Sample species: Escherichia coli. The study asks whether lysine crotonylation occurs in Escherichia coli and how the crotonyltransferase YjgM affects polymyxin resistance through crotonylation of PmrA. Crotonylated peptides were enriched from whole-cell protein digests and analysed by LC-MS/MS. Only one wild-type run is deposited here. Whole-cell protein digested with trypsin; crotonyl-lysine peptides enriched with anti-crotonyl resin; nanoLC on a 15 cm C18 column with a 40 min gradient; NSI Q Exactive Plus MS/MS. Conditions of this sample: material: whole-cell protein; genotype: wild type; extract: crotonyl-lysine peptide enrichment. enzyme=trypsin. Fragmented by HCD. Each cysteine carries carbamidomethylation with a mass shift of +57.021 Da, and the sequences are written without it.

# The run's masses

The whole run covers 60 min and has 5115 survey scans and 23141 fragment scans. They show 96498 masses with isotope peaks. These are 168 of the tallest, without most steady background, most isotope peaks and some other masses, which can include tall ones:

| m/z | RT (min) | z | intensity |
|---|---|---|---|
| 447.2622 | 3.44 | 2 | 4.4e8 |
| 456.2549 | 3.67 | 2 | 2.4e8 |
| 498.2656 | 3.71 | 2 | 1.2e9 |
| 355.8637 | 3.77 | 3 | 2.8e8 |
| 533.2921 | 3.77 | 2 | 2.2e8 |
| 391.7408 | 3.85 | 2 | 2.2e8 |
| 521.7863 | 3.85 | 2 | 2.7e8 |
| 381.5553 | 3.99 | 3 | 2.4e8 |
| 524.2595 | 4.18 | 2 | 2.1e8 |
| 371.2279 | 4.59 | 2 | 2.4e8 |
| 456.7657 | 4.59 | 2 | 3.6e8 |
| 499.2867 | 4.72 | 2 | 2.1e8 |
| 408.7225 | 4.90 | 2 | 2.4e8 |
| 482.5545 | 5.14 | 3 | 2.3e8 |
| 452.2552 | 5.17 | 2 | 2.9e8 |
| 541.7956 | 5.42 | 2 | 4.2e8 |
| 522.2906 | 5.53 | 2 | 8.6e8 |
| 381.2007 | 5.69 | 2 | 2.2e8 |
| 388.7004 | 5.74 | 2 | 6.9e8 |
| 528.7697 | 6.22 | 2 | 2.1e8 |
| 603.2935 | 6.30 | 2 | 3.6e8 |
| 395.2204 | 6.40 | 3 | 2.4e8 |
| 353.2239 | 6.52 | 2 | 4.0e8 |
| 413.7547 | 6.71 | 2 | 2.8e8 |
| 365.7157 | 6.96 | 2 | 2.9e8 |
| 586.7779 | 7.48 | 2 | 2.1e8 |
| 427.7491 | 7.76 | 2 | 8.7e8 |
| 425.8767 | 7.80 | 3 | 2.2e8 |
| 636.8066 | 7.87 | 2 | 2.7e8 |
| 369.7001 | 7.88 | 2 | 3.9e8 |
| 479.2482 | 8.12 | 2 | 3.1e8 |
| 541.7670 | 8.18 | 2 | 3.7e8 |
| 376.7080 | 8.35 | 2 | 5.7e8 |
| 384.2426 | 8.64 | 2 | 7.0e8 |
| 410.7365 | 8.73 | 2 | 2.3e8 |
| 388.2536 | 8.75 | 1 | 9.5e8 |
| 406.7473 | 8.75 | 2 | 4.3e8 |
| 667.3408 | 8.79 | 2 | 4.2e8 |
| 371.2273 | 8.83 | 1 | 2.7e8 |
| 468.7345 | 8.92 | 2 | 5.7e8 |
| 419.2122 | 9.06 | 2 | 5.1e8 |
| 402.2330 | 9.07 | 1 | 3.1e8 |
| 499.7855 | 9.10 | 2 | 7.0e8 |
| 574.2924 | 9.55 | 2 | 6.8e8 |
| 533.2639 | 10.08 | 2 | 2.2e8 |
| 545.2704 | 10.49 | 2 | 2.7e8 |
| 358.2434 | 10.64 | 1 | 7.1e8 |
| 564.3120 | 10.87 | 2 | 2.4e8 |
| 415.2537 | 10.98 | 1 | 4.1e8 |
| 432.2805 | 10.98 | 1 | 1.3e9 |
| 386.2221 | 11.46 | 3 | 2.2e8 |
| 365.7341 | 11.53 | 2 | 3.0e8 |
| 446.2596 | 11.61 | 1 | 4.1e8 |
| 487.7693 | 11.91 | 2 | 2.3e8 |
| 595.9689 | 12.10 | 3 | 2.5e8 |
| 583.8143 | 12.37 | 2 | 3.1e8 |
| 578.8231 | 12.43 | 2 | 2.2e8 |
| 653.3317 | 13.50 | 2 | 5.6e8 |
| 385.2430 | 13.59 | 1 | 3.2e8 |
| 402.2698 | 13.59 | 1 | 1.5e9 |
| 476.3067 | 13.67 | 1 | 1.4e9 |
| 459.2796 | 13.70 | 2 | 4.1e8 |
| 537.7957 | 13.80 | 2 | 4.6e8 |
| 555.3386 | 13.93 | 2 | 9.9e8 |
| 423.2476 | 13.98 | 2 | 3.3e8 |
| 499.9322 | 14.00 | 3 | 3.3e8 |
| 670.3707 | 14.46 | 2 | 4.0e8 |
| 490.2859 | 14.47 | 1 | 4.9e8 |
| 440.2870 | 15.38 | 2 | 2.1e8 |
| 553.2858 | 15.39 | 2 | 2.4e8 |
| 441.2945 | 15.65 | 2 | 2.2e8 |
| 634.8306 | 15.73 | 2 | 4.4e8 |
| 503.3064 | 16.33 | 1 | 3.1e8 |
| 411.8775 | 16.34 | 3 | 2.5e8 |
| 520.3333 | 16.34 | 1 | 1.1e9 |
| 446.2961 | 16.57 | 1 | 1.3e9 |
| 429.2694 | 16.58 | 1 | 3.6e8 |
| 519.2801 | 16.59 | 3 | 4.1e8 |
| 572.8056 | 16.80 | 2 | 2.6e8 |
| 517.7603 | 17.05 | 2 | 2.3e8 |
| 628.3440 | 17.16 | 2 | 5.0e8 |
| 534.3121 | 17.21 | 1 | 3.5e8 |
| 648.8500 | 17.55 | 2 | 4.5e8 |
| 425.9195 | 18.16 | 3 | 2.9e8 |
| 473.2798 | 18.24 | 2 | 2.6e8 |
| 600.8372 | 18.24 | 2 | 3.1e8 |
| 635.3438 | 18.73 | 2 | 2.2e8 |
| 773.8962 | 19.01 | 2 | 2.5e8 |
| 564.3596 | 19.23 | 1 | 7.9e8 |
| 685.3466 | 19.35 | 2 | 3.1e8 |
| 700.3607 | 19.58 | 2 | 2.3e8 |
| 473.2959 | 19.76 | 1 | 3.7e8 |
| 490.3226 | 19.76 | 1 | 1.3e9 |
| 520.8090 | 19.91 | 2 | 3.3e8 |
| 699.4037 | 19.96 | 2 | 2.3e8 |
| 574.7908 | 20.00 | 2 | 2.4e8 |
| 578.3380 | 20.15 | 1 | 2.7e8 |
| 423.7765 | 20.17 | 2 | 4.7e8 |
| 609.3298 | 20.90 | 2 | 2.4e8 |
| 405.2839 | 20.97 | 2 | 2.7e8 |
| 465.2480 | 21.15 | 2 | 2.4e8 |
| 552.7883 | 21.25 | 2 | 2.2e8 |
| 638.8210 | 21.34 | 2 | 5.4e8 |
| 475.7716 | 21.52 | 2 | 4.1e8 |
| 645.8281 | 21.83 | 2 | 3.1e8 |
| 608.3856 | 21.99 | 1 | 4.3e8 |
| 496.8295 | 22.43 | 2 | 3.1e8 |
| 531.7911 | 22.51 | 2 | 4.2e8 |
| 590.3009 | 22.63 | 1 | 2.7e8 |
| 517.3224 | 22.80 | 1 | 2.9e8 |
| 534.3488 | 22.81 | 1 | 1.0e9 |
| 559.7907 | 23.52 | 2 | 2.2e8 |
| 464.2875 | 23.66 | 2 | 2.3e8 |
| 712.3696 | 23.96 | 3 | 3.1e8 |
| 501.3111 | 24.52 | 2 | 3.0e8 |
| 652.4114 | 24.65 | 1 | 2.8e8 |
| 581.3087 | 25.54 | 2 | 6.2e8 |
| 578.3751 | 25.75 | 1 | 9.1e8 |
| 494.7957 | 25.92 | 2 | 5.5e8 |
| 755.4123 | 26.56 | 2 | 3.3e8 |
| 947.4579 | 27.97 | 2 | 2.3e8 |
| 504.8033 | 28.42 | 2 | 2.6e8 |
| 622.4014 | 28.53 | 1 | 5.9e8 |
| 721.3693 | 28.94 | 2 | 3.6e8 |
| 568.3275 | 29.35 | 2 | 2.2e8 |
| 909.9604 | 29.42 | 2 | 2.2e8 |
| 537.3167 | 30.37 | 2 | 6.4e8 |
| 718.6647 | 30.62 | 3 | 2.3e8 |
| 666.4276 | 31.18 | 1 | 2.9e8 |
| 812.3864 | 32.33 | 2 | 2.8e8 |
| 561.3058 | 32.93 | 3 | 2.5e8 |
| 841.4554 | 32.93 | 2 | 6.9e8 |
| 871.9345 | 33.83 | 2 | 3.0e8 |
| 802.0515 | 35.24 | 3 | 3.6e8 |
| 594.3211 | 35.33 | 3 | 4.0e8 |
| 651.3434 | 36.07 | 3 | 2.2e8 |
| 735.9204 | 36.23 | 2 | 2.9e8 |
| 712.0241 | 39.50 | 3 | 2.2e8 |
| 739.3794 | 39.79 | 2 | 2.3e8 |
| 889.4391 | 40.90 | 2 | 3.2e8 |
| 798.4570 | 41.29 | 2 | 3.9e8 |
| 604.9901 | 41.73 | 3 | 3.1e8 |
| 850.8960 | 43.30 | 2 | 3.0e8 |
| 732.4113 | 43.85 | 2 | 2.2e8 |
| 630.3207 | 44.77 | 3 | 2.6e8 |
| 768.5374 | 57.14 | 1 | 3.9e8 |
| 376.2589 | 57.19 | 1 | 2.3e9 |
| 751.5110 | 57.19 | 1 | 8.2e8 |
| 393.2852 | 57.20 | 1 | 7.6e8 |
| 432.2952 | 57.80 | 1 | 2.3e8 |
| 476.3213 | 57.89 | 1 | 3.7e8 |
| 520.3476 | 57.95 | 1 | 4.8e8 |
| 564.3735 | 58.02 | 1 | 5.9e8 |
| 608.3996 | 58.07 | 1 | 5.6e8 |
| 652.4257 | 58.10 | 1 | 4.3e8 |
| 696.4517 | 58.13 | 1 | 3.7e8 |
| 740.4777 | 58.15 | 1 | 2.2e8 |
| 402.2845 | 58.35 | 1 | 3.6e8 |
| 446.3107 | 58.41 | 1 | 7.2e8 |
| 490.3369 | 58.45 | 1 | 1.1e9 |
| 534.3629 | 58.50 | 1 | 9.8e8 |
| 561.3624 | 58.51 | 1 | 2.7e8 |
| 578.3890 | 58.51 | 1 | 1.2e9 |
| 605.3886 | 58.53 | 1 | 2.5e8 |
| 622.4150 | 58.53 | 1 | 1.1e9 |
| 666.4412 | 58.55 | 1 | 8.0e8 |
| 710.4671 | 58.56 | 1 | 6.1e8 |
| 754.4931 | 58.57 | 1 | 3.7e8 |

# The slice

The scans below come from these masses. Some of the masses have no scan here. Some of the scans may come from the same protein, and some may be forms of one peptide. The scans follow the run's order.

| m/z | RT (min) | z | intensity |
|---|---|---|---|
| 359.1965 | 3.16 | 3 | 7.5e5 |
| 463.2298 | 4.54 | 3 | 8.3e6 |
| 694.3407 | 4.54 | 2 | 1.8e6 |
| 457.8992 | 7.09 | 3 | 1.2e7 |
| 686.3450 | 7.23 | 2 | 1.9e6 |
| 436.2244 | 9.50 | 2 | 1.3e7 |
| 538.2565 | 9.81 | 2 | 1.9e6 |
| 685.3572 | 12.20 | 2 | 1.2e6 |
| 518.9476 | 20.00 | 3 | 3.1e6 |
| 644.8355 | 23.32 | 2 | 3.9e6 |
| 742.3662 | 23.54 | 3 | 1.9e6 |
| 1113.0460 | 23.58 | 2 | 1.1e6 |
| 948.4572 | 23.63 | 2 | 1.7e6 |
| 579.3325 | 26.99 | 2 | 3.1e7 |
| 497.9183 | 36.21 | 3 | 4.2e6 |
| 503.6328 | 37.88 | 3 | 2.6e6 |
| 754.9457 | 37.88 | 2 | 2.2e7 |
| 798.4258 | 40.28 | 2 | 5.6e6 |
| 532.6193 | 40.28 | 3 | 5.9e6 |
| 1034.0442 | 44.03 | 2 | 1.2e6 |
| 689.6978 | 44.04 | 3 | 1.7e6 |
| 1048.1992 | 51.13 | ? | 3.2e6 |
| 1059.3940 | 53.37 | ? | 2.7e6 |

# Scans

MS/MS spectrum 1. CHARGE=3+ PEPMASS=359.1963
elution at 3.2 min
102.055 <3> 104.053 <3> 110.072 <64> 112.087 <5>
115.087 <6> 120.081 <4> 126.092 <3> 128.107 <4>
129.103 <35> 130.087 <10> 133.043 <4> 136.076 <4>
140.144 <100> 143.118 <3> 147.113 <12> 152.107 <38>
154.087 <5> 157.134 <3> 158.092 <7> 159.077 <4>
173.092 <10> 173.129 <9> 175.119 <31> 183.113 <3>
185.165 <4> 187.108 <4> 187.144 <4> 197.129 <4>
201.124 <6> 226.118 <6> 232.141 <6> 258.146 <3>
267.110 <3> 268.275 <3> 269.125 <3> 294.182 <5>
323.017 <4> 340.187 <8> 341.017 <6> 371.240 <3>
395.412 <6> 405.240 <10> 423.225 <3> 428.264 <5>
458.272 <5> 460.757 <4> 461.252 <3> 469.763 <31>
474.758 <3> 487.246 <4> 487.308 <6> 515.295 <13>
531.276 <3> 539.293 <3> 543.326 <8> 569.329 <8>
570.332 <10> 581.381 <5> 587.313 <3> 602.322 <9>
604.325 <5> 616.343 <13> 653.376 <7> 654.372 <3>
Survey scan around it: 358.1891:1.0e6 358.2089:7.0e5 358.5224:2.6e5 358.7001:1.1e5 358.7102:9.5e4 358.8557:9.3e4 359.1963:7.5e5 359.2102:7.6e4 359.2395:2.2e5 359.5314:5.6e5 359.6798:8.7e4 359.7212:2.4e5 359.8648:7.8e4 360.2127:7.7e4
Fragment ions: imm E 102.055, imm H 110.072, imm R-NH3 112.087, y1-NH3 158.092, y1 175.119, y2 232.141, b2 267.110, y6 2+ 405.240, y3 428.264, y7-H2O 2+ 460.757, y7-NH3 2+ 461.252, y7 2+ 469.763, y4-NH3 539.293, y5 653.376
Call: HERPQK(+68.03)GR
How sure: confident, 99%
Competing matches: none
Protein: Histidine--tRNA ligase (hisS, P60908)

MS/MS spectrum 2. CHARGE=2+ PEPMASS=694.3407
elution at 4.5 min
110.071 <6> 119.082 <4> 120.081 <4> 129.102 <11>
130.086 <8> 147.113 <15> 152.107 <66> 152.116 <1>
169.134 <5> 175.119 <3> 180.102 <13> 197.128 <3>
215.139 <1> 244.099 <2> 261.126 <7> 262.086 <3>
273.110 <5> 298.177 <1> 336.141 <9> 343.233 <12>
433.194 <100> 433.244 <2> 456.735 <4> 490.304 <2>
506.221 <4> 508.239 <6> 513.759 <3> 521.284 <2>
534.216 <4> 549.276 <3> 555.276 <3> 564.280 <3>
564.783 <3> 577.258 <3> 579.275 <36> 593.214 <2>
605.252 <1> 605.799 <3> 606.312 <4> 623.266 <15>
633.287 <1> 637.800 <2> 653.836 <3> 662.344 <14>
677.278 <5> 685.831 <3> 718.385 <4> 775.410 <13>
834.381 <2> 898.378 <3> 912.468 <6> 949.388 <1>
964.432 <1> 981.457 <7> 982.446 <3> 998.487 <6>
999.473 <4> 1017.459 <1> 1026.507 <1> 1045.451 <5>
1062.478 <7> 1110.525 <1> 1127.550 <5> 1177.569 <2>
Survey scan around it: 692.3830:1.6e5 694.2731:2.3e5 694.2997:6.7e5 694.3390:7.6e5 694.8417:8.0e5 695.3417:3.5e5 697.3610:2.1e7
Fragment ions: imm H 110.071, imm F 120.081, y1-H2O 129.102, y1-NH3 130.086, y1 147.113, b2-CH4SO 197.128, b2 261.126, b3-CH4SO 298.177, y2 343.233, y8 2+ 456.735, y3 490.304, y9 2+ 513.759, b5-CH4SO 549.276, y10-H2O 2+ 555.276, y10 2+ 564.280, y10 2+ iso1 564.783, y11-CH4SO 2+ 605.799, y11 2+ 637.800, p-CH4SO 2+ 662.344, p-NH3 2+ 685.831, y6 718.385, y7 775.410, b9-CH4SO 834.381, b9 898.378, y8 912.468, b10-CH4SO 981.457, a10 1017.459, y9 1026.507, b10 1045.451, y10-NH3 1110.525, y10 1127.550, b11-CH4SO 1177.569
Call: LM(+15.99)TNHGGGNFK(+68.03)K
How sure: confident, 99%
Competing matches: none
Protein: Histidine--tRNA ligase (hisS, P60908)

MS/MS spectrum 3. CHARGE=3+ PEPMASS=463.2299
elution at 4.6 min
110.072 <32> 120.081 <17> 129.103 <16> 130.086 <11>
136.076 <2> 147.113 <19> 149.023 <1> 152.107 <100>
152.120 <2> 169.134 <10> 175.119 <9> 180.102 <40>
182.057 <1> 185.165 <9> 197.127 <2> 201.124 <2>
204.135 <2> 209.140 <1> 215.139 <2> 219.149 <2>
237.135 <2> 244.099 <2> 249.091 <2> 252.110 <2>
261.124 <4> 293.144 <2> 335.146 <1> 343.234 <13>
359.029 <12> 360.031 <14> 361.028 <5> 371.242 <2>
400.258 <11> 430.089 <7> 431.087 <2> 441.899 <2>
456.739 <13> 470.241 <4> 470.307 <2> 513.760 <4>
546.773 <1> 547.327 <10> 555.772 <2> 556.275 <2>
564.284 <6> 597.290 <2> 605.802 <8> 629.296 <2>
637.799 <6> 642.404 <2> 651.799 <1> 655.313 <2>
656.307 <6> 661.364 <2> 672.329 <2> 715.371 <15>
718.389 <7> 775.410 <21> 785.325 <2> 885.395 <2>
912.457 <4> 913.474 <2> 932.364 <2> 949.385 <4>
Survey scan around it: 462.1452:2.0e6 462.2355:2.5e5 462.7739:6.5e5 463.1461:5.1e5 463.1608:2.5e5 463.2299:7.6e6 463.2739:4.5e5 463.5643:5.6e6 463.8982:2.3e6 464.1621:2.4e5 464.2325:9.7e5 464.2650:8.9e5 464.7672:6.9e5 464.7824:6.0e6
The same neutral mass as scan 2, in a different charge state and at about the same time. The peaks in common include that scan's y1, y2, y6, y7, y8 2+, y9 2+, y10 2+ and y11 2+.
Fragment ions: imm H 110.072, imm F 120.081, y1-H2O 129.103, y1-NH3 130.086, y1 147.113, b2-CH4SO 197.127, HGG internal 252.110, b2 261.124, y2 343.234, p-CH4SO 3+ 441.899, y8 2+ 456.739, y9 2+ 513.760, y10-NH3 2+ 555.772, y10-NH3 2+ iso1 556.275, y10 2+ 564.284, y11-CH4SO 2+ 605.802, y11 2+ 637.799, y5 661.364, y6 718.389, y7 775.410
Call: LM(+15.99)TNHGGGNFK(+68.03)K
How sure: confident, 99%
Competing matches: none
Protein: Histidine--tRNA ligase (hisS, P60908)

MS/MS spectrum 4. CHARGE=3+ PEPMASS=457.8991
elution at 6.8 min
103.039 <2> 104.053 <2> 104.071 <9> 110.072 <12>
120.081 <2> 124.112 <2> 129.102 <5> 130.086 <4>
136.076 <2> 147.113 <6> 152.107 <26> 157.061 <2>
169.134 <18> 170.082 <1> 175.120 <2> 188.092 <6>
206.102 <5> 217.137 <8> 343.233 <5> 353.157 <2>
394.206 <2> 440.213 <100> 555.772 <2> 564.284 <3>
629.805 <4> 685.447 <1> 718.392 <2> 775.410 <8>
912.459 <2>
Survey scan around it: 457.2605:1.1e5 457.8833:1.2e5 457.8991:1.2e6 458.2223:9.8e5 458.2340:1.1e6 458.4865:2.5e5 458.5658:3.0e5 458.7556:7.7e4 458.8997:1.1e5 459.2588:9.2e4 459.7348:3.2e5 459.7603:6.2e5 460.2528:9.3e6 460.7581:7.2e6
Against scan 2, the neutral mass is about 15.99 Da lighter. The peaks in common include scan 2's y1, y2, y6, y7 and y10 2+. Shifted by that mass, divided by the ion's charge: scan 2's y11 2+ to 629.805.
Fragment ions: imm M 104.053, imm H 110.072, imm F 120.081, y1-H2O 129.102, y1-NH3 130.086, y1 147.113, a2 217.137, y2 343.233, TNH internal 353.157, y10-NH3 2+ 555.772, y10 2+ 564.284, y11 2+ 629.805, y6 718.392, y7 775.410
Call: LMTNHGGGNFK(+68.03)K
How sure: confident, 99%
Competing matches: none
Protein: Histidine--tRNA ligase (hisS, P60908)

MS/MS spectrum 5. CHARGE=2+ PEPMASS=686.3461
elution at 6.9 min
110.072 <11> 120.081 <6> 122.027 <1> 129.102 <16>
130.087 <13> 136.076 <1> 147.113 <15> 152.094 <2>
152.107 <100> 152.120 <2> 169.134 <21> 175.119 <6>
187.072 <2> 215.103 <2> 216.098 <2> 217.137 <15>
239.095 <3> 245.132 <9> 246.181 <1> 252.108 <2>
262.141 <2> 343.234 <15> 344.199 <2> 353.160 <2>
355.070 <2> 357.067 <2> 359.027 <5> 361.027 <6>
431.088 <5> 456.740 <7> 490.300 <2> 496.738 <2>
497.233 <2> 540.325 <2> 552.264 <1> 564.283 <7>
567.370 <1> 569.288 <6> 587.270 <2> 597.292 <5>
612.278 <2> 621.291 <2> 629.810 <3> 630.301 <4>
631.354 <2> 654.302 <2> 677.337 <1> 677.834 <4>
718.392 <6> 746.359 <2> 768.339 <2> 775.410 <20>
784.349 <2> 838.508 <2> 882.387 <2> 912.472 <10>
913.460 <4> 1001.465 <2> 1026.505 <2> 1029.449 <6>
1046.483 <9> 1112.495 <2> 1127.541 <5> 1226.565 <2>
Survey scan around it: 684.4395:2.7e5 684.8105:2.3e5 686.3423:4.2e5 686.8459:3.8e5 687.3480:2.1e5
Same neutral mass as scan 4, in a different charge state and at about the same time. The peaks in common include that scan's y1, y2, y6, y7, y10 2+ and y11 2+.
Fragment ions: imm H 110.072, imm F 120.081, y1-H2O 129.102, y1-NH3 130.087, y1 147.113, TN internal 216.098, a2 217.137, b2 245.132, NH internal 252.108, y2 343.234, FK(+68.03) internal 344.199, y8 2+ 456.740, y3 490.300, y10 2+ 564.283, a5 569.288, b5 597.292, y11-NH3 2+ 621.291, y11 2+ 629.810, b6 654.302, p-H2O 2+ 677.337, p-NH3 2+ 677.834, y6 718.392, b8 768.339, y7 775.410, b9 882.387, y8 912.472, a10 1001.465, y9 1026.505, b10 1029.449, y10 1127.541
Call: LMTNHGGGNFK(+68.03)K
How sure: confident, 99%
Competing matches: none
Protein: Histidine--tRNA ligase (hisS, P60908)

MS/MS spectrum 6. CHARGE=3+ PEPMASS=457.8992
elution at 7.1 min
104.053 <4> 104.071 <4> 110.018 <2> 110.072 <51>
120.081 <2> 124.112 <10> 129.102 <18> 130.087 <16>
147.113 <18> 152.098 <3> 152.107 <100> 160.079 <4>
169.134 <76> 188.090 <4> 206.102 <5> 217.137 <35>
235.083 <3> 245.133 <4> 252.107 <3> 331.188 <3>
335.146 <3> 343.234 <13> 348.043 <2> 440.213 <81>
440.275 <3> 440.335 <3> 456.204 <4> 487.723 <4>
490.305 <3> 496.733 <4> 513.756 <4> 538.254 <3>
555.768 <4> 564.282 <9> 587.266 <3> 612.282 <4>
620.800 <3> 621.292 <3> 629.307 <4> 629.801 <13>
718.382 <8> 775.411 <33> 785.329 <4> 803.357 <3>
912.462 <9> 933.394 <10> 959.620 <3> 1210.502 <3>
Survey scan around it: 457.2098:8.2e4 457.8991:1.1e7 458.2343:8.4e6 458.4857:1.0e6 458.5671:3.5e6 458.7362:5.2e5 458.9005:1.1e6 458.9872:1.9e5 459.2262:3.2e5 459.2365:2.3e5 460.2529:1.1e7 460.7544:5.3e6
The same precursor as scan 4 and at about the same time. The peaks in common include that scan's y1, y2, y6, y7, y10 2+ and y11 2+.
Fragment ions: imm M 104.053, imm H 110.072, imm F 120.081, y1-H2O 129.102, y1-NH3 130.087, y1 147.113, a2 217.137, b2 245.133, HGG internal 252.107, y5 2+ 331.188, y2 343.234, y3 490.305, y9 2+ 513.756, y10-NH3 2+ 555.768, y10 2+ 564.282, y11-H2O 2+ 620.800, y11-NH3 2+ 621.292, y11 2+ 629.801, y6 718.382, y7 775.411, y8 912.462
Call: LMTNHGGGNFK(+68.03)K
How sure: confident, 99%
Competing matches: none
Protein: Histidine--tRNA ligase (hisS, P60908)

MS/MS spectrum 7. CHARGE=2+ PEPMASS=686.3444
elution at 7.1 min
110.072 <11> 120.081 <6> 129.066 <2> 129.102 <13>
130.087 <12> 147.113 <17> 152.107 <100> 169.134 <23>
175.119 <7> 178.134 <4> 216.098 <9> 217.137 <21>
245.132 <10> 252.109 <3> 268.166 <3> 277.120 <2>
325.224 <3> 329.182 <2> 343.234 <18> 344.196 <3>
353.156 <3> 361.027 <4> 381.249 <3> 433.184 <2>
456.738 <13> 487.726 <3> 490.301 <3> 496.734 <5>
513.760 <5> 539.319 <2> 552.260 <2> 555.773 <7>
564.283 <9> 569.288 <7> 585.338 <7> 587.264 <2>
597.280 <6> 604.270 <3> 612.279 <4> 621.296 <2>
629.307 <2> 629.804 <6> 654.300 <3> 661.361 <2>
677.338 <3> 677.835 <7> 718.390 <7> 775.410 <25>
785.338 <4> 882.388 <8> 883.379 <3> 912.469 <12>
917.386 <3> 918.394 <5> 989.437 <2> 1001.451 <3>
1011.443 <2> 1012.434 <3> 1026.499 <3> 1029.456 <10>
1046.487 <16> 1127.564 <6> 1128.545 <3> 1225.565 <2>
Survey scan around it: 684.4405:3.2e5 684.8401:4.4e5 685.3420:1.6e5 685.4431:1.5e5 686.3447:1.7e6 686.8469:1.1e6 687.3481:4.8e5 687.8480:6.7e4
Same neutral mass as scan 4, at another charge and at about the same time. Shared peaks include that scan's y1, y2, y6, y7, y10 2+ and y11 2+.
Fragment ions: imm H 110.072, imm F 120.081, y1-H2O 129.102, y1-NH3 130.087, y1 147.113, TN internal 216.098, a2 217.137, b2 245.132, NH internal 252.109, y2-H2O 325.224, y2 343.234, FK(+68.03) internal 344.196, TNH internal 353.156, b9-NH3 2+ 433.184, y8 2+ 456.738, y3 490.301, y9 2+ 513.760, y10-NH3 2+ 555.773, y10 2+ 564.283, a5 569.288, b5 597.280, y11-NH3 2+ 621.296, y11 2+ 629.804, b6 654.300, y5 661.361, p-H2O 2+ 677.338, p-NH3 2+ 677.835, y6 718.390, y7 775.410, b9 882.388, y8 912.469, b10-H2O 1011.443, b10-NH3 1012.434, b10 1029.456, y10 1127.564
Call: LMTNHGGGNFK(+68.03)K
How sure: confident, 99%
Competing matches: none
Protein: Histidine--tRNA ligase (hisS, P60908)

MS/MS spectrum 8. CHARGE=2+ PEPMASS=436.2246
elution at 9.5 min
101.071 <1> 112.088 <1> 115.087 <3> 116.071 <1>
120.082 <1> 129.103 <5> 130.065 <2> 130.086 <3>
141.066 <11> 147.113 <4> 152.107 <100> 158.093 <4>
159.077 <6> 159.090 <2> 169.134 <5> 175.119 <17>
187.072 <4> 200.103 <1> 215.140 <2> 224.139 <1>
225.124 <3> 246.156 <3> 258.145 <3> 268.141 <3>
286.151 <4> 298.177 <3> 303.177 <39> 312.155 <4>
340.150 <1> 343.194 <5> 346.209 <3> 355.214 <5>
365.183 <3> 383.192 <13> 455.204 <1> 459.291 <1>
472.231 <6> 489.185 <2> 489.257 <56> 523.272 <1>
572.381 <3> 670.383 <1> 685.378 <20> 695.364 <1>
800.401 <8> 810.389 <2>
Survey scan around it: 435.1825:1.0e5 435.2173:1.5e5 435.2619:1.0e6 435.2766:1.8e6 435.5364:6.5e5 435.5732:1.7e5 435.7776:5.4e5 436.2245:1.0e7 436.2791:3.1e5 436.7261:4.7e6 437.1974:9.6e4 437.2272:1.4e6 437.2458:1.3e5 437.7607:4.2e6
Fragment ions: imm R-NH3 112.088, y1-NH3 158.093, a2 159.077, imm W 159.090, y1 175.119, b2 187.072, y2 246.156, y3-NH3 286.151, y3 303.177, DK(+68.03) internal 312.155, y5 2+ 343.194, b3-H2O 365.183, b3 383.192, y4-NH3 472.231, y4 489.257, y5 685.378, y6 800.401
Call: ADK(+68.03)WGAR
How sure: confident, 99%
Competing matches: none
Protein: Histidine--tRNA ligase (hisS, P60908)

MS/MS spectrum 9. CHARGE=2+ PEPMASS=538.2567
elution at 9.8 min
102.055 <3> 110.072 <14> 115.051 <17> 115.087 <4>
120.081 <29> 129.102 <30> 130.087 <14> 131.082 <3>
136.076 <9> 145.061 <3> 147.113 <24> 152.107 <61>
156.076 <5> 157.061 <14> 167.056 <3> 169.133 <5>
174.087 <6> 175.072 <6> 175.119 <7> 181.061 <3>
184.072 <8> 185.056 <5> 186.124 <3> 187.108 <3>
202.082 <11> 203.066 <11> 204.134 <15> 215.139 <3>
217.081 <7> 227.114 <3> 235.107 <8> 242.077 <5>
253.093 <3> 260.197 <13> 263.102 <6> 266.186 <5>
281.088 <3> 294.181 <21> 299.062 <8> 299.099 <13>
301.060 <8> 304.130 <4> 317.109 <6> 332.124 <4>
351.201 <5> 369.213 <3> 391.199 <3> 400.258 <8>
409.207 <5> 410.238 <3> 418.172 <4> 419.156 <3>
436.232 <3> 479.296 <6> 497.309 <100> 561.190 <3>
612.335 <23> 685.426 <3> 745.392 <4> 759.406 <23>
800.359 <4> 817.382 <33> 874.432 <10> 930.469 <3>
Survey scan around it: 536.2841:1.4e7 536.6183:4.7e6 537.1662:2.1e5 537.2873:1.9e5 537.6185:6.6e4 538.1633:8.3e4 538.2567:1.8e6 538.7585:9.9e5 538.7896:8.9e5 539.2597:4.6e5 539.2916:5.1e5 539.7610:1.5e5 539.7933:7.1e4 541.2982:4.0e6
Fragment ions: b2 115.051, imm F 120.081, y1-H2O 129.102, y1-NH3 130.087, GS internal 145.061, y1 147.113, a3 174.087, SD-CO internal 175.072, b3-H2O 184.072, SD-H2O internal 185.056, y2-H2O 186.124, y2-NH3 187.108, b3 202.082, SD internal 203.066, y2 204.134, DF-CO internal 235.107, DF internal 263.102, PK(+68.03)-CO internal 266.186, PK(+68.03) internal 294.181, b4-H2O 299.099, b4 317.109, PK(+68.03)G internal 351.201, y3 400.258, DPK(+68.03) internal 409.207, y4-H2O 479.296, y4 497.309, b6-H2O 561.190, y5 612.335, y6 759.406, y7 874.432
Call: GGSDFDPK(+68.03)GK
How sure: confident, 99%
Competing matches: none
Protein: NADP-specific glutamate dehydrogenase (gdhA, P00370)

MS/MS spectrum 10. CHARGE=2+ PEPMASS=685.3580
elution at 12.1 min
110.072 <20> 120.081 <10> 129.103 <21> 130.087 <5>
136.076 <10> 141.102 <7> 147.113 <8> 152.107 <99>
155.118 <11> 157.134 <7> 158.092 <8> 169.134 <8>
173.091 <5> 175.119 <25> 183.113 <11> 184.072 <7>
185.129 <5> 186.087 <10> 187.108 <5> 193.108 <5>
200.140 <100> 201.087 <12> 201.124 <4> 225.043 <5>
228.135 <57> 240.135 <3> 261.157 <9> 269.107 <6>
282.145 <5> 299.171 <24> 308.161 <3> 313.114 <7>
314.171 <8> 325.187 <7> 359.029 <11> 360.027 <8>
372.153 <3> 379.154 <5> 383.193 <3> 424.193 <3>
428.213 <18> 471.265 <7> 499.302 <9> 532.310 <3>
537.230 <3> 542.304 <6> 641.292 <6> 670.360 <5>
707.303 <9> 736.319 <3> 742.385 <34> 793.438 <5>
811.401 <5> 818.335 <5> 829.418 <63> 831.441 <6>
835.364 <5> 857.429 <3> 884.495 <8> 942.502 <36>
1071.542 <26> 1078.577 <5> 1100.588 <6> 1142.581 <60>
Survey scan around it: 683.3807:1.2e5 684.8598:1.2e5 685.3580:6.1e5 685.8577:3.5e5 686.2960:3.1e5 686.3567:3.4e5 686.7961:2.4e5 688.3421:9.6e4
Fragment ions: IA-CO internal 157.134, y1-NH3 158.092, AE-CO internal 173.091, y1 175.119, LS-H2O internal 183.113, IA internal 185.129, a2 200.140, AE internal 201.087, LS internal 201.124, b2 228.135, b3-NH3 282.145, b3 299.171, IAE internal 314.171, K(+68.03)Q internal 325.187, GEK(+68.03) internal 383.193, b4 428.213, y3 499.302, y7-H2O 811.401, y7 829.418, y8 942.502, y9 1071.542, y10 1142.581
Call: NIAELSGGEK(+68.03)QR
How sure: confident, 99%
Competing matches: none
Protein: Probable iron export ATP-binding protein FetA (fetA, P77279)

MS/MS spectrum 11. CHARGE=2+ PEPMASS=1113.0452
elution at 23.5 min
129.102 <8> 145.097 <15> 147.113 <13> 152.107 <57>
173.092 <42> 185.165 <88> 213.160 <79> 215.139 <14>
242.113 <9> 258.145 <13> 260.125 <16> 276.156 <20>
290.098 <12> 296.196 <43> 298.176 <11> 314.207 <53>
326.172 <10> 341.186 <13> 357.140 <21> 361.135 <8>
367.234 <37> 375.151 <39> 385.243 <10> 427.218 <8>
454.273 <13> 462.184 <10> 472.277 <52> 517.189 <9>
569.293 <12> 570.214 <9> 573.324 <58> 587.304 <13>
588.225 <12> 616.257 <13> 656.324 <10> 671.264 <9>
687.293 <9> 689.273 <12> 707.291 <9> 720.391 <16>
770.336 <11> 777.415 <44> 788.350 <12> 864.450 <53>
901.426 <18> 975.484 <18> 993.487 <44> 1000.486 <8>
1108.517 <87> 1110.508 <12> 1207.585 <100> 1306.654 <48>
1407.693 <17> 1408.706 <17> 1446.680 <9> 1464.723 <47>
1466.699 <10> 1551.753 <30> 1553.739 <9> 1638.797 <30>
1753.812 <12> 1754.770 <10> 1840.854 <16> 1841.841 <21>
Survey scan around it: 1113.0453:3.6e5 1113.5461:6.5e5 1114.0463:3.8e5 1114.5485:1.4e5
Fragment ions: y1-H2O 129.102, TA-CO internal 145.097, y1 147.113, TA internal 173.092, a2 185.165, b2 213.160, IT internal 215.139, TAS-H2O internal 242.113, y2-H2O 258.145, TAS internal 260.125, y2 276.156, SDS internal 290.098, b3-H2O 296.196, TK(+68.03) internal 298.176, b3 314.207, K(+68.03)E internal 326.172, ASDS internal 361.135, b4-H2O 367.234, TASD internal 375.151, b4 385.243, TK(+68.03)E internal 427.218, b5 472.277, b6-H2O 569.293, y4 573.324, b6 587.304, b7-H2O 656.324, y5 720.391, y6 777.415, y7 864.450, b10-H2O 901.426, y8 993.487, y9 1108.517, y10 1207.585, y11 1306.654, y12 1407.693, y12 iso1 1408.706, y13 1464.723, y14 1551.753, y15 1638.797, b18 1753.812, y17 1840.854
Call: VITASDSSGTVVDESGFTK(+68.03)EK
How sure: confident, 99%
Competing matches: none
Protein: NADP-specific glutamate dehydrogenase (gdhA, P00370)

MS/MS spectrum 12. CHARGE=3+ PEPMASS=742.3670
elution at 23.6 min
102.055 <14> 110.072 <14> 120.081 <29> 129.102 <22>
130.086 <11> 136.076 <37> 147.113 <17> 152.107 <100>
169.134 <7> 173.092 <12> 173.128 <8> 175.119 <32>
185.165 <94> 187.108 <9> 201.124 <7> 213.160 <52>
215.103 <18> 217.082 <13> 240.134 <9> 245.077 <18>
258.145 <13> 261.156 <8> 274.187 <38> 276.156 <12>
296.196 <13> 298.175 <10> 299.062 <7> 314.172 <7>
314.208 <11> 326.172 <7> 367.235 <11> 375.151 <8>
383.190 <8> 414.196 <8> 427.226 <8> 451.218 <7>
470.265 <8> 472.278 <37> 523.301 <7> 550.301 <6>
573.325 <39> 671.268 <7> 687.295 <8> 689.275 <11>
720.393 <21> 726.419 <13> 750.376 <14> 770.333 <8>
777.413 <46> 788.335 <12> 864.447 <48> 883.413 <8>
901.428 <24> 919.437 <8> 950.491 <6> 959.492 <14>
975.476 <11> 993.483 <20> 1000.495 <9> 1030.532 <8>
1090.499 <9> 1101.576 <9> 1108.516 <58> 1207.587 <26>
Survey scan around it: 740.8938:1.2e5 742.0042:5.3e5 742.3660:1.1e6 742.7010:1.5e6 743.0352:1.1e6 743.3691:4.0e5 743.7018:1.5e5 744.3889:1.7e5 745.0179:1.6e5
The same neutral mass as scan 11, in a different charge state and at about the same time. Shared peaks include scan 11's y2, y4, y5, y6, y7, y8, y9 and y10.
Fragment ions: imm E 102.055, imm F 120.081, y1-H2O 129.102, y1-NH3 130.086, y1 147.113, TA internal 173.092, TV-CO internal 173.128, a2 185.165, VD-CO internal 187.108, TV internal 201.124, b2 213.160, VD internal 215.103, ES internal 217.082, DE internal 245.077, y2-H2O 258.145, y2 276.156, b3-H2O 296.196, TK(+68.03) internal 298.175, VVD internal 314.172, b3 314.208, K(+68.03)E internal 326.172, b4-H2O 367.235, TASD internal 375.151, b5 472.278, y4 573.325, y5 720.393, y6 777.413, y7 864.447, b10-H2O 901.428, b10 919.437, b19 2+ 975.476, y8 993.483, b11-H2O 1000.495, y9-H2O 1090.499, y9 1108.516, y10 1207.587
Call: VITASDSSGTVVDESGFTK(+68.03)EK
How sure: confident, 99%
Competing matches: none
Protein: NADP-specific glutamate dehydrogenase (gdhA, P00370)

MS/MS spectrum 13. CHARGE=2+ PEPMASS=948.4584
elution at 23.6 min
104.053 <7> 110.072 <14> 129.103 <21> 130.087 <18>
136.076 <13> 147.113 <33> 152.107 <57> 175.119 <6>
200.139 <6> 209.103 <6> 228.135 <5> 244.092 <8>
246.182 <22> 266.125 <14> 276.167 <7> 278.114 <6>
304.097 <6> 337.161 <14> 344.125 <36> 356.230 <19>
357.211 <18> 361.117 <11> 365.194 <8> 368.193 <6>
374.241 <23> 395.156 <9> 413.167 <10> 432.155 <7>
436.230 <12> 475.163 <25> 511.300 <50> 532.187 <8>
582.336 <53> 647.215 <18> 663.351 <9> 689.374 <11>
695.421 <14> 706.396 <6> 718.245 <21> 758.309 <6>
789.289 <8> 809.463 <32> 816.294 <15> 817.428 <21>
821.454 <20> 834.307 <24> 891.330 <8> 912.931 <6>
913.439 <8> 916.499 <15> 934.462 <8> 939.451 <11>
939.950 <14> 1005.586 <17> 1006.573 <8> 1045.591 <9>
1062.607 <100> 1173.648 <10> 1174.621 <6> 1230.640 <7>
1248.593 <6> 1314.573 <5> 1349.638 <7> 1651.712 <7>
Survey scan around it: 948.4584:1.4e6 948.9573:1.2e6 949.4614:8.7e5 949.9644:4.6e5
Fragment ions: no ion series assigned
Call: unidentified

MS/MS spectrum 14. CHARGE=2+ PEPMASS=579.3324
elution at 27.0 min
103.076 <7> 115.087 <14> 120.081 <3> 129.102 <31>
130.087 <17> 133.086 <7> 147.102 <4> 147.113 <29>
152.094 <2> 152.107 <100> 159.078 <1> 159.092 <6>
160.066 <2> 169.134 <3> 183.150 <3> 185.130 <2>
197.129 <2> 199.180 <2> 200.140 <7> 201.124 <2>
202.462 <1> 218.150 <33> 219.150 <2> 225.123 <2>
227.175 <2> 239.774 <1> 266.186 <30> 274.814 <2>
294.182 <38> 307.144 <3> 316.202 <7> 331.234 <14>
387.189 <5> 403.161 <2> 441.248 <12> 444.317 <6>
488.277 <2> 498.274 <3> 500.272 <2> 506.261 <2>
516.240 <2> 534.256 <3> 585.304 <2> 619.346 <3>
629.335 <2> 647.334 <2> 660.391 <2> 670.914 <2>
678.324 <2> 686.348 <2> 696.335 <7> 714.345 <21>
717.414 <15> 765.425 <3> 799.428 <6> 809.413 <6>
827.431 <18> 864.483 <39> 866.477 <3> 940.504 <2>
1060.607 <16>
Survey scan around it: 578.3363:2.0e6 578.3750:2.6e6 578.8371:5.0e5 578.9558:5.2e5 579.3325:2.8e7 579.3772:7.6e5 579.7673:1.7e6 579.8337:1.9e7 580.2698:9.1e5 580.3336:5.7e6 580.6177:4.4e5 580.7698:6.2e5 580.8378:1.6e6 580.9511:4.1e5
Fragment ions: no ion series assigned
Call: none found

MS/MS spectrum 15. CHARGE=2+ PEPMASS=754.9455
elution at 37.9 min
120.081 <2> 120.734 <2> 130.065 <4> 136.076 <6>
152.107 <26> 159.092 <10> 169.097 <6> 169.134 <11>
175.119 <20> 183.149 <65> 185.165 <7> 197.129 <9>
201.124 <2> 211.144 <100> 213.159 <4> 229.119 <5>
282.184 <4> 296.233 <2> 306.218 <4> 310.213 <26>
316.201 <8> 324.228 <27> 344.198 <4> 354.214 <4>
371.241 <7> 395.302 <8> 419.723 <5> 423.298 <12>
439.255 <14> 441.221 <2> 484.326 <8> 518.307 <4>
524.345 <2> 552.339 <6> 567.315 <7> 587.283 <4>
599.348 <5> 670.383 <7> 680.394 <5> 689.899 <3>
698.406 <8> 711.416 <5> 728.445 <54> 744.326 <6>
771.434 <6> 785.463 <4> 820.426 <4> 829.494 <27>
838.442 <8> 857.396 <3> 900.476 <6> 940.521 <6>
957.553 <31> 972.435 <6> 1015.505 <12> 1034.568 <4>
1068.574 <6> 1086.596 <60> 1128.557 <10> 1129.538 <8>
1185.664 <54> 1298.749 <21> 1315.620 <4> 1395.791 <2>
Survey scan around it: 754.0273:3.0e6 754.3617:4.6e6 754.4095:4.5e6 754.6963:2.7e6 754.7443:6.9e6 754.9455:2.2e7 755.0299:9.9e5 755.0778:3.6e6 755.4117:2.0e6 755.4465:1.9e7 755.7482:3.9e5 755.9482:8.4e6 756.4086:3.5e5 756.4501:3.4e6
Fragment ions: imm F 120.081, y1 175.119, a2 183.149, IV-CO internal 185.165, VE-CO internal 201.124, b2 211.144, IV internal 213.159, VE internal 229.119, a3 296.233, b3-H2O 306.218, PIV internal 310.213, FK(+68.03)-CO internal 316.201, b3 324.228, FK(+68.03) internal 344.198, y2-NH3 354.214, y2 371.241, a4 395.302, b4 423.298, PIVE internal 439.255, y3 518.307, a5 524.345, b5 552.339, PIVEQ internal 567.315, b6 680.394, y11 2+ 698.406, y5-NH3 711.416, y5 728.445, y6 829.494, y7-NH3 940.521, y7 957.553, y8 1086.596, y9 1185.664, y10 1298.749, y11 1395.791
Call: LPIVEQTPLFK(+68.03)R
How sure: confident, 99%
Competing matches: none
Protein: Histidine--tRNA ligase (hisS, P60908)

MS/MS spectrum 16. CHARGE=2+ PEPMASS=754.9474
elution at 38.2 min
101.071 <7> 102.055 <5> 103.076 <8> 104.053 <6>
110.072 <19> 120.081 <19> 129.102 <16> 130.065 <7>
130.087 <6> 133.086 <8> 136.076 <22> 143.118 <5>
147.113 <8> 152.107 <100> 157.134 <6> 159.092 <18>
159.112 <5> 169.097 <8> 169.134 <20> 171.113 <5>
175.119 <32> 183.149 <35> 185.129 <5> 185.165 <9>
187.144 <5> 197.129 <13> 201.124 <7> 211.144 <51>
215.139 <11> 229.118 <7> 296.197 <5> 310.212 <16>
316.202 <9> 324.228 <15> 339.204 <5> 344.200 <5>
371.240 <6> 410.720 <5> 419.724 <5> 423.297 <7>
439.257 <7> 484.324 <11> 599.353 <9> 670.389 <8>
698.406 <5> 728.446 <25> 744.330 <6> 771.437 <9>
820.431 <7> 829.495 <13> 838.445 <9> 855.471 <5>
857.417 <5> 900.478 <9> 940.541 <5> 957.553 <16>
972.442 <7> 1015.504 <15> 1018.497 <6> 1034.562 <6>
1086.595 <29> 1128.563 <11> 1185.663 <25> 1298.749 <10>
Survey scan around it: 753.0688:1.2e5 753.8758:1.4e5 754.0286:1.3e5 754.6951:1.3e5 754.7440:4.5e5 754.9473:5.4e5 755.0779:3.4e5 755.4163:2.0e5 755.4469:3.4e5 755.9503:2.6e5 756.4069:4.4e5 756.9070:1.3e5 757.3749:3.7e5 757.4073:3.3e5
The same precursor as scan 15 and at about the same time. The peaks in common include that scan's y2, y5, y6, y7, y8, y9, y10 and y11 2+.
Fragment ions: imm Q 101.071, imm E 102.055, imm F 120.081, y1 175.119, a2 183.149, b2 211.144, PIV internal 310.212, b3 324.228, y2 371.240, b4 423.297, PIVE internal 439.257, y11 2+ 698.406, y5 728.446, y6 829.495, y7 957.553, y8 1086.595, y9 1185.663, y10 1298.749
Call: LPIVEQTPLFK(+68.03)R
How sure: confident, 99%
Competing matches: none
Protein: Histidine--tRNA ligase (hisS, P60908)

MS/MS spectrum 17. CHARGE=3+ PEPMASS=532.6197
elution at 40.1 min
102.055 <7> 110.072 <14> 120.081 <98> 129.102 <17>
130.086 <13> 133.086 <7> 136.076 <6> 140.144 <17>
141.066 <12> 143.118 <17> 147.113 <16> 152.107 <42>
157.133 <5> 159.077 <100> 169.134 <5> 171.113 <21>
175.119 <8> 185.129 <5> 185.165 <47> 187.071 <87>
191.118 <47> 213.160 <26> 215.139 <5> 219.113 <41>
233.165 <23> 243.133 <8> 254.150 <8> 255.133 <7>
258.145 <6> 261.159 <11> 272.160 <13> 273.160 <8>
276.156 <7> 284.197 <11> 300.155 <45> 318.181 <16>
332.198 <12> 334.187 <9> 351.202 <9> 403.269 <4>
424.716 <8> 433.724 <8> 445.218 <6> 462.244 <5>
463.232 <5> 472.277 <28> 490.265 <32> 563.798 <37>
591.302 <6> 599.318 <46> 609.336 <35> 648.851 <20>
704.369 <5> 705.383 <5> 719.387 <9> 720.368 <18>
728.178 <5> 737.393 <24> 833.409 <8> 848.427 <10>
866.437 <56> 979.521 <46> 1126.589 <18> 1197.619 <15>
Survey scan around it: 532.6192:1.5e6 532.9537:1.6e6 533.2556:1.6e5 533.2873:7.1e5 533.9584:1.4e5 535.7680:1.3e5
Fragment ions: imm E 102.055, imm H 110.072, imm F 120.081, y1-H2O 129.102, y1-NH3 130.086, VA-CO internal 143.118, y1 147.113, AL-CO internal 157.133, a2 159.077, VA internal 171.113, AL internal 185.129, LV-CO internal 185.165, b2 187.071, AF-CO internal 191.118, LV internal 213.160, LE-CO internal 215.139, AF internal 219.113, FL-CO internal 233.165, LE internal 243.133, y2-H2O 258.145, FL internal 261.159, a3 272.160, y2 276.156, ALV internal 284.197, b3 300.155, VAF internal 318.181, AFL internal 332.198, HK(+68.03) internal 334.187, y6-H2O 2+ 424.716, y6 2+ 433.724, HK(+68.03)E-H2O internal 445.218, QHK(+68.03) internal 462.244, HK(+68.03)E internal 463.232, y3 472.277, y7 2+ 490.265, y8 2+ 563.798, y9 2+ 599.318, y4 609.336, y10 2+ 648.851, y5-H2O 719.387, y5-NH3 720.368, y5 737.393, y6-H2O 848.427, y6 866.437, y7 979.521, y8 1126.589, y9 1197.619
Call: DALVAFLEQHK(+68.03)EK
How sure: confident, 99%
Competing matches: none
Protein: Histidine--tRNA ligase (hisS, P60908)

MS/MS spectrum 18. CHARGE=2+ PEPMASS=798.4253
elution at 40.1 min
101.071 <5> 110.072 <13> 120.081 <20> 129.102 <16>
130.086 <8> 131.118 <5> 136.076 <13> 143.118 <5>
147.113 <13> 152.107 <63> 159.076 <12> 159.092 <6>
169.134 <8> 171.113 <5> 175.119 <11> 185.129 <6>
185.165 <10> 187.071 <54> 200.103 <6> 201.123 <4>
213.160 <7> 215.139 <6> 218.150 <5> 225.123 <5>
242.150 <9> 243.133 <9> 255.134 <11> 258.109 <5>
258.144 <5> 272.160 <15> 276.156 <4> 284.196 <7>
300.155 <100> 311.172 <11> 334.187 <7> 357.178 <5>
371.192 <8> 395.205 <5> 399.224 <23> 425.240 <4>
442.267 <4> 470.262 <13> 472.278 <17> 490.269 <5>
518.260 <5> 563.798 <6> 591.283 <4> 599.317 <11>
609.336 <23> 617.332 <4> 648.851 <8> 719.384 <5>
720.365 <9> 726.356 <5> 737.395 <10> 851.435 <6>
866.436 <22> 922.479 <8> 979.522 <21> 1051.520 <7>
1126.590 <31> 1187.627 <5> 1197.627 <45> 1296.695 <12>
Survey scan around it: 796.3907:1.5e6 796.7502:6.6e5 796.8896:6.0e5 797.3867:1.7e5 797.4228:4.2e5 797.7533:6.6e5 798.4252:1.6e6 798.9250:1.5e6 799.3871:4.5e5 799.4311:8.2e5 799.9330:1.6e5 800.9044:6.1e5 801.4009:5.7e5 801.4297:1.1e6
The same neutral mass as scan 17, in a different charge state and at about the same time. The peaks in common include that scan's y6, y7, y7 2+, y8, y8 2+, y9, y9 2+ and y10 2+.
Fragment ions: imm Q 101.071, imm H 110.072, imm F 120.081, y1-H2O 129.102, y1-NH3 130.086, VA-CO internal 143.118, y1 147.113, a2 159.076, VA internal 171.113, AL internal 185.129, LV-CO internal 185.165, b2 187.071, LV internal 213.160, LE-CO internal 215.139, LE-H2O internal 225.123, LE internal 243.133, EQ internal 258.109, y2-H2O 258.144, a3 272.160, y2 276.156, ALV internal 284.196, b3 300.155, HK(+68.03) internal 334.187, LEQ internal 371.192, b4 399.224, a5 442.267, b5 470.262, y3 472.278, y7 2+ 490.269, FLEQ internal 518.260, y8 2+ 563.798, y9 2+ 599.317, y4 609.336, b6 617.332, y10 2+ 648.851, y5-H2O 719.384, y5-NH3 720.365, y5 737.395, y6 866.436, y7 979.522, y8 1126.590, y9 1197.627, y10 1296.695
Call: DALVAFLEQHK(+68.03)EK
How sure: confident, 99%
Competing matches: none
Protein: Histidine--tRNA ligase (hisS, P60908)

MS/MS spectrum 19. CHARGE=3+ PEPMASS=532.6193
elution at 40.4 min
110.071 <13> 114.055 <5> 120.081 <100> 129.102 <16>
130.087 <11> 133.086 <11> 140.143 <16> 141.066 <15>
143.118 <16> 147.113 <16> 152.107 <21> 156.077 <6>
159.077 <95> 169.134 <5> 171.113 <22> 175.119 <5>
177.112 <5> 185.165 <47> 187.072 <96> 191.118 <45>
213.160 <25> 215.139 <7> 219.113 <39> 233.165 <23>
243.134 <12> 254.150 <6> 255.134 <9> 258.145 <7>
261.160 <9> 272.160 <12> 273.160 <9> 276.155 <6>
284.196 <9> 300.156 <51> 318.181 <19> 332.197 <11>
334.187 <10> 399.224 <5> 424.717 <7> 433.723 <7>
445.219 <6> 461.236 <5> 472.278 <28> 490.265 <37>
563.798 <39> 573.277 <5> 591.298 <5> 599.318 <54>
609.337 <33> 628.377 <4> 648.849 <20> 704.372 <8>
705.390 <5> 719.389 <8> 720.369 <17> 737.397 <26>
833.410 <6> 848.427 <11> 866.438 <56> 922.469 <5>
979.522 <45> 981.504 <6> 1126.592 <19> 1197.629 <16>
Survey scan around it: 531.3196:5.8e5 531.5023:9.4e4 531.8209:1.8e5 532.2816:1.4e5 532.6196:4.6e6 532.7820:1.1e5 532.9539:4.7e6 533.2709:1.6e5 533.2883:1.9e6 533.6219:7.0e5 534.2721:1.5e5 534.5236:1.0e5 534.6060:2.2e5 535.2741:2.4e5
Same neutral mass as scan 18, in a different charge state and at about the same time. Recurring here: scan 18's y6, y7, y7 2+, y8, y8 2+, y9, y9 2+ and y10 2+.
Fragment ions: imm H 110.071, imm F 120.081, y1-H2O 129.102, y1-NH3 130.087, VA-CO internal 143.118, y1 147.113, a2 159.077, VA internal 171.113, LV-CO internal 185.165, b2 187.072, AF-CO internal 191.118, LV internal 213.160, LE-CO internal 215.139, AF internal 219.113, FL-CO internal 233.165, LE internal 243.134, y2-H2O 258.145, FL internal 261.160, a3 272.160, y2 276.155, ALV internal 284.196, b3 300.156, VAF internal 318.181, AFL internal 332.197, HK(+68.03) internal 334.187, b4 399.224, y6-H2O 2+ 424.717, y6 2+ 433.723, y3 472.278, y7 2+ 490.265, y8 2+ 563.798, y9 2+ 599.318, y4 609.337, y10 2+ 648.849, y11 2+ 705.390, y5-H2O 719.389, y5-NH3 720.369, y5 737.397, y6-H2O 848.427, y6 866.438, y7 979.522, y8 1126.592, y9 1197.629
Call: DALVAFLEQHK(+68.03)EK
How sure: confident, 99%
Competing matches: none
Protein: Histidine--tRNA ligase (hisS, P60908)

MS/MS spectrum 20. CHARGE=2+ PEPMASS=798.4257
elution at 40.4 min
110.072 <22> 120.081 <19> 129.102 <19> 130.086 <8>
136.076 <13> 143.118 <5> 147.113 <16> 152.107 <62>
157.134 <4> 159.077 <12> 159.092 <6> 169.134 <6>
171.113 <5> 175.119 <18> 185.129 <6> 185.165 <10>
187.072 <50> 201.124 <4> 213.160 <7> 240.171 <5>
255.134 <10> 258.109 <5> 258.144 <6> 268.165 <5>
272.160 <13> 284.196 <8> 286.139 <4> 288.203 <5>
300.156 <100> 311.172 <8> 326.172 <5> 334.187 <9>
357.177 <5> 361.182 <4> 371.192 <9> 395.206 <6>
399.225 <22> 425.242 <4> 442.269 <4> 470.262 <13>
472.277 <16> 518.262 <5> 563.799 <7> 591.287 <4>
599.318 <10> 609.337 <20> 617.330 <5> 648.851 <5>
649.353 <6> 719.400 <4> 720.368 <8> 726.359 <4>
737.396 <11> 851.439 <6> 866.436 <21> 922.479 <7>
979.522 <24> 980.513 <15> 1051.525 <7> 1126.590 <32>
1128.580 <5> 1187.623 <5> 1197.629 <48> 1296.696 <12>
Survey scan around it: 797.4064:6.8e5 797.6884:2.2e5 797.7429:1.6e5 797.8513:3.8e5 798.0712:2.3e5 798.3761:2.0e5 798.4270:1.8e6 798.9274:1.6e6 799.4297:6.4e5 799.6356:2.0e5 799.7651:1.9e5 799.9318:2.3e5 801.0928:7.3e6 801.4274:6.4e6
The same neutral mass as scan 17, in a different charge state and at about the same time. Recurring here: scan 17's y5, y6, y7, y8, y8 2+, y9, y9 2+ and y10 2+.
Fragment ions: imm H 110.072, imm F 120.081, y1-H2O 129.102, y1-NH3 130.086, VA-CO internal 143.118, y1 147.113, AL-CO internal 157.134, a2 159.077, VA internal 171.113, AL internal 185.129, LV-CO internal 185.165, b2 187.072, LV internal 213.160, EQ internal 258.109, y2-H2O 258.144, a3 272.160, ALV internal 284.196, b3 300.156, K(+68.03)E internal 326.172, HK(+68.03) internal 334.187, LEQ internal 371.192, b4 399.225, a5 442.269, b5 470.262, y3 472.277, FLEQ internal 518.262, y8 2+ 563.799, EQHK(+68.03) internal 591.287, y9 2+ 599.318, y4 609.337, b6 617.330, y10 2+ 648.851, y10 2+ iso1 649.353, y5-NH3 720.368, y5 737.396, y6 866.436, y7 979.522, y8 1126.590, y9 1197.629, y10 1296.696
Call: DALVAFLEQHK(+68.03)EK
How sure: confident, 99%
Competing matches: none
Protein: Histidine--tRNA ligase (hisS, P60908)

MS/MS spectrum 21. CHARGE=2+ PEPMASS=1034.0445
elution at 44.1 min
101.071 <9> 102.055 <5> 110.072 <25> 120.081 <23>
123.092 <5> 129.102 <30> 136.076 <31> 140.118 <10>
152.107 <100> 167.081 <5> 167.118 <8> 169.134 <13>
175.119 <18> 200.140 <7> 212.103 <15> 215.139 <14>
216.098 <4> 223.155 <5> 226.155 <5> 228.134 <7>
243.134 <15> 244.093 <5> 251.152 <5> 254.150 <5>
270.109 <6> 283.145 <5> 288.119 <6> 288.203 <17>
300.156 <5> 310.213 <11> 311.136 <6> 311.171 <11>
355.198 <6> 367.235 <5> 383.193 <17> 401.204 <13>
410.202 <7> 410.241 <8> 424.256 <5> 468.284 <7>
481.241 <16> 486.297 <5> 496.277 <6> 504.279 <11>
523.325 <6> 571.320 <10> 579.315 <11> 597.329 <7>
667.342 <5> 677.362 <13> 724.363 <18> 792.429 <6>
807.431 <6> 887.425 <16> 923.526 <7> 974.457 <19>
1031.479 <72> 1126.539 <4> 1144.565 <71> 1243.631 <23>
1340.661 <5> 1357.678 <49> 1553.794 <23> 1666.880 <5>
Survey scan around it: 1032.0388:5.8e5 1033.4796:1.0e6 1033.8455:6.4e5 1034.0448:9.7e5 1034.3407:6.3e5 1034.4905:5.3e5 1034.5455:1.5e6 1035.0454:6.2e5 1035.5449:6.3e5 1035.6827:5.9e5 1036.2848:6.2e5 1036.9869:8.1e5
Fragment ions: imm E 102.055, imm Y 136.076, y1 175.119, a2 215.139, b2 243.134, EGT-H2O internal 270.109, EGT internal 288.119, y2 288.203, b3 300.156, LK(+68.03) internal 310.213, K(+68.03)N internal 311.171, b4-H2O 383.193, b4 401.204, K(+68.03)NV internal 410.241, LK(+68.03)N internal 424.256, GTLK(+68.03) internal 468.284, b5-H2O 496.277, y4 504.279, LK(+68.03)NV internal 523.325, y5 667.342, y6 724.363, b7-NH3 807.431, y7 887.425, b8 923.526, y8 974.457, y9 1031.479, y10 1144.565, y11 1243.631, y12-NH3 1340.661, y12 1357.678, y13 1553.794, y14 1666.880
Call: IEGTLK(+68.03)NVLGSYGYSEIR
How sure: confident, 99%
Competing matches: none
Protein: Histidine--tRNA ligase (hisS, P60908)

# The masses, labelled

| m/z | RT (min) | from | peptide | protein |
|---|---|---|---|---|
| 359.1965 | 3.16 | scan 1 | HERPQK(+68.03)GR | hisS |
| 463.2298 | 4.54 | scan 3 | LM(+15.99)TNHGGGNFK(+68.03)K | hisS |
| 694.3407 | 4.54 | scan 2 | LM(+15.99)TNHGGGNFK(+68.03)K | hisS |
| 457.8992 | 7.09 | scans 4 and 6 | LMTNHGGGNFK(+68.03)K | hisS |
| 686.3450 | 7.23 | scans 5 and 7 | LMTNHGGGNFK(+68.03)K | hisS |
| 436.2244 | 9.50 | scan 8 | ADK(+68.03)WGAR | hisS |
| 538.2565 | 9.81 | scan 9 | GGSDFDPK(+68.03)GK | gdhA |
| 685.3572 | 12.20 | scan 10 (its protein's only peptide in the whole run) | NIAELSGGEK(+68.03)QR | fetA (rests on one peptide) |
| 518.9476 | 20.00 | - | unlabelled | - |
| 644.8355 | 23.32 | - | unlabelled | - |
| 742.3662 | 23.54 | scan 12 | VITASDSSGTVVDESGFTK(+68.03)EK | gdhA |
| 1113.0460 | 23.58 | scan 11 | VITASDSSGTVVDESGFTK(+68.03)EK | gdhA |
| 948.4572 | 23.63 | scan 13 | unlabelled | - |
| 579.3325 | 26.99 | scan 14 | unlabelled | - |
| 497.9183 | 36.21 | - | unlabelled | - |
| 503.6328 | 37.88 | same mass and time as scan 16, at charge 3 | LPIVEQTPLFK(+68.03)R | hisS |
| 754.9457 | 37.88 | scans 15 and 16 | LPIVEQTPLFK(+68.03)R | hisS |
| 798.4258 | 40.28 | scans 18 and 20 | DALVAFLEQHK(+68.03)EK | hisS |
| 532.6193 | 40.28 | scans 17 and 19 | DALVAFLEQHK(+68.03)EK | hisS |
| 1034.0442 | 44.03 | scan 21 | IEGTLK(+68.03)NVLGSYGYSEIR | hisS |
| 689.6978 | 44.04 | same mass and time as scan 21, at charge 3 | IEGTLK(+68.03)NVLGSYGYSEIR | hisS |
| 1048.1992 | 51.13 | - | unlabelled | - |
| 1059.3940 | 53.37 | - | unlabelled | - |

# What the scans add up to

- Scans 1, 2, 3, 4, 5, 6, 7, 8, 15, 16, 17, 18, 19, 20 and 21: 6 peptides of Histidine--tRNA ligase (hisS, P60908). These scans cover residues 25-54, 114-121, 179-191, 360-371 and 376-382 of its 424 residues.
- Scans 9, 11 and 12: 2 peptides of NADP-specific glutamate dehydrogenase (gdhA, P00370). These scans cover residues 129-138 and 258-278 of its 447 residues.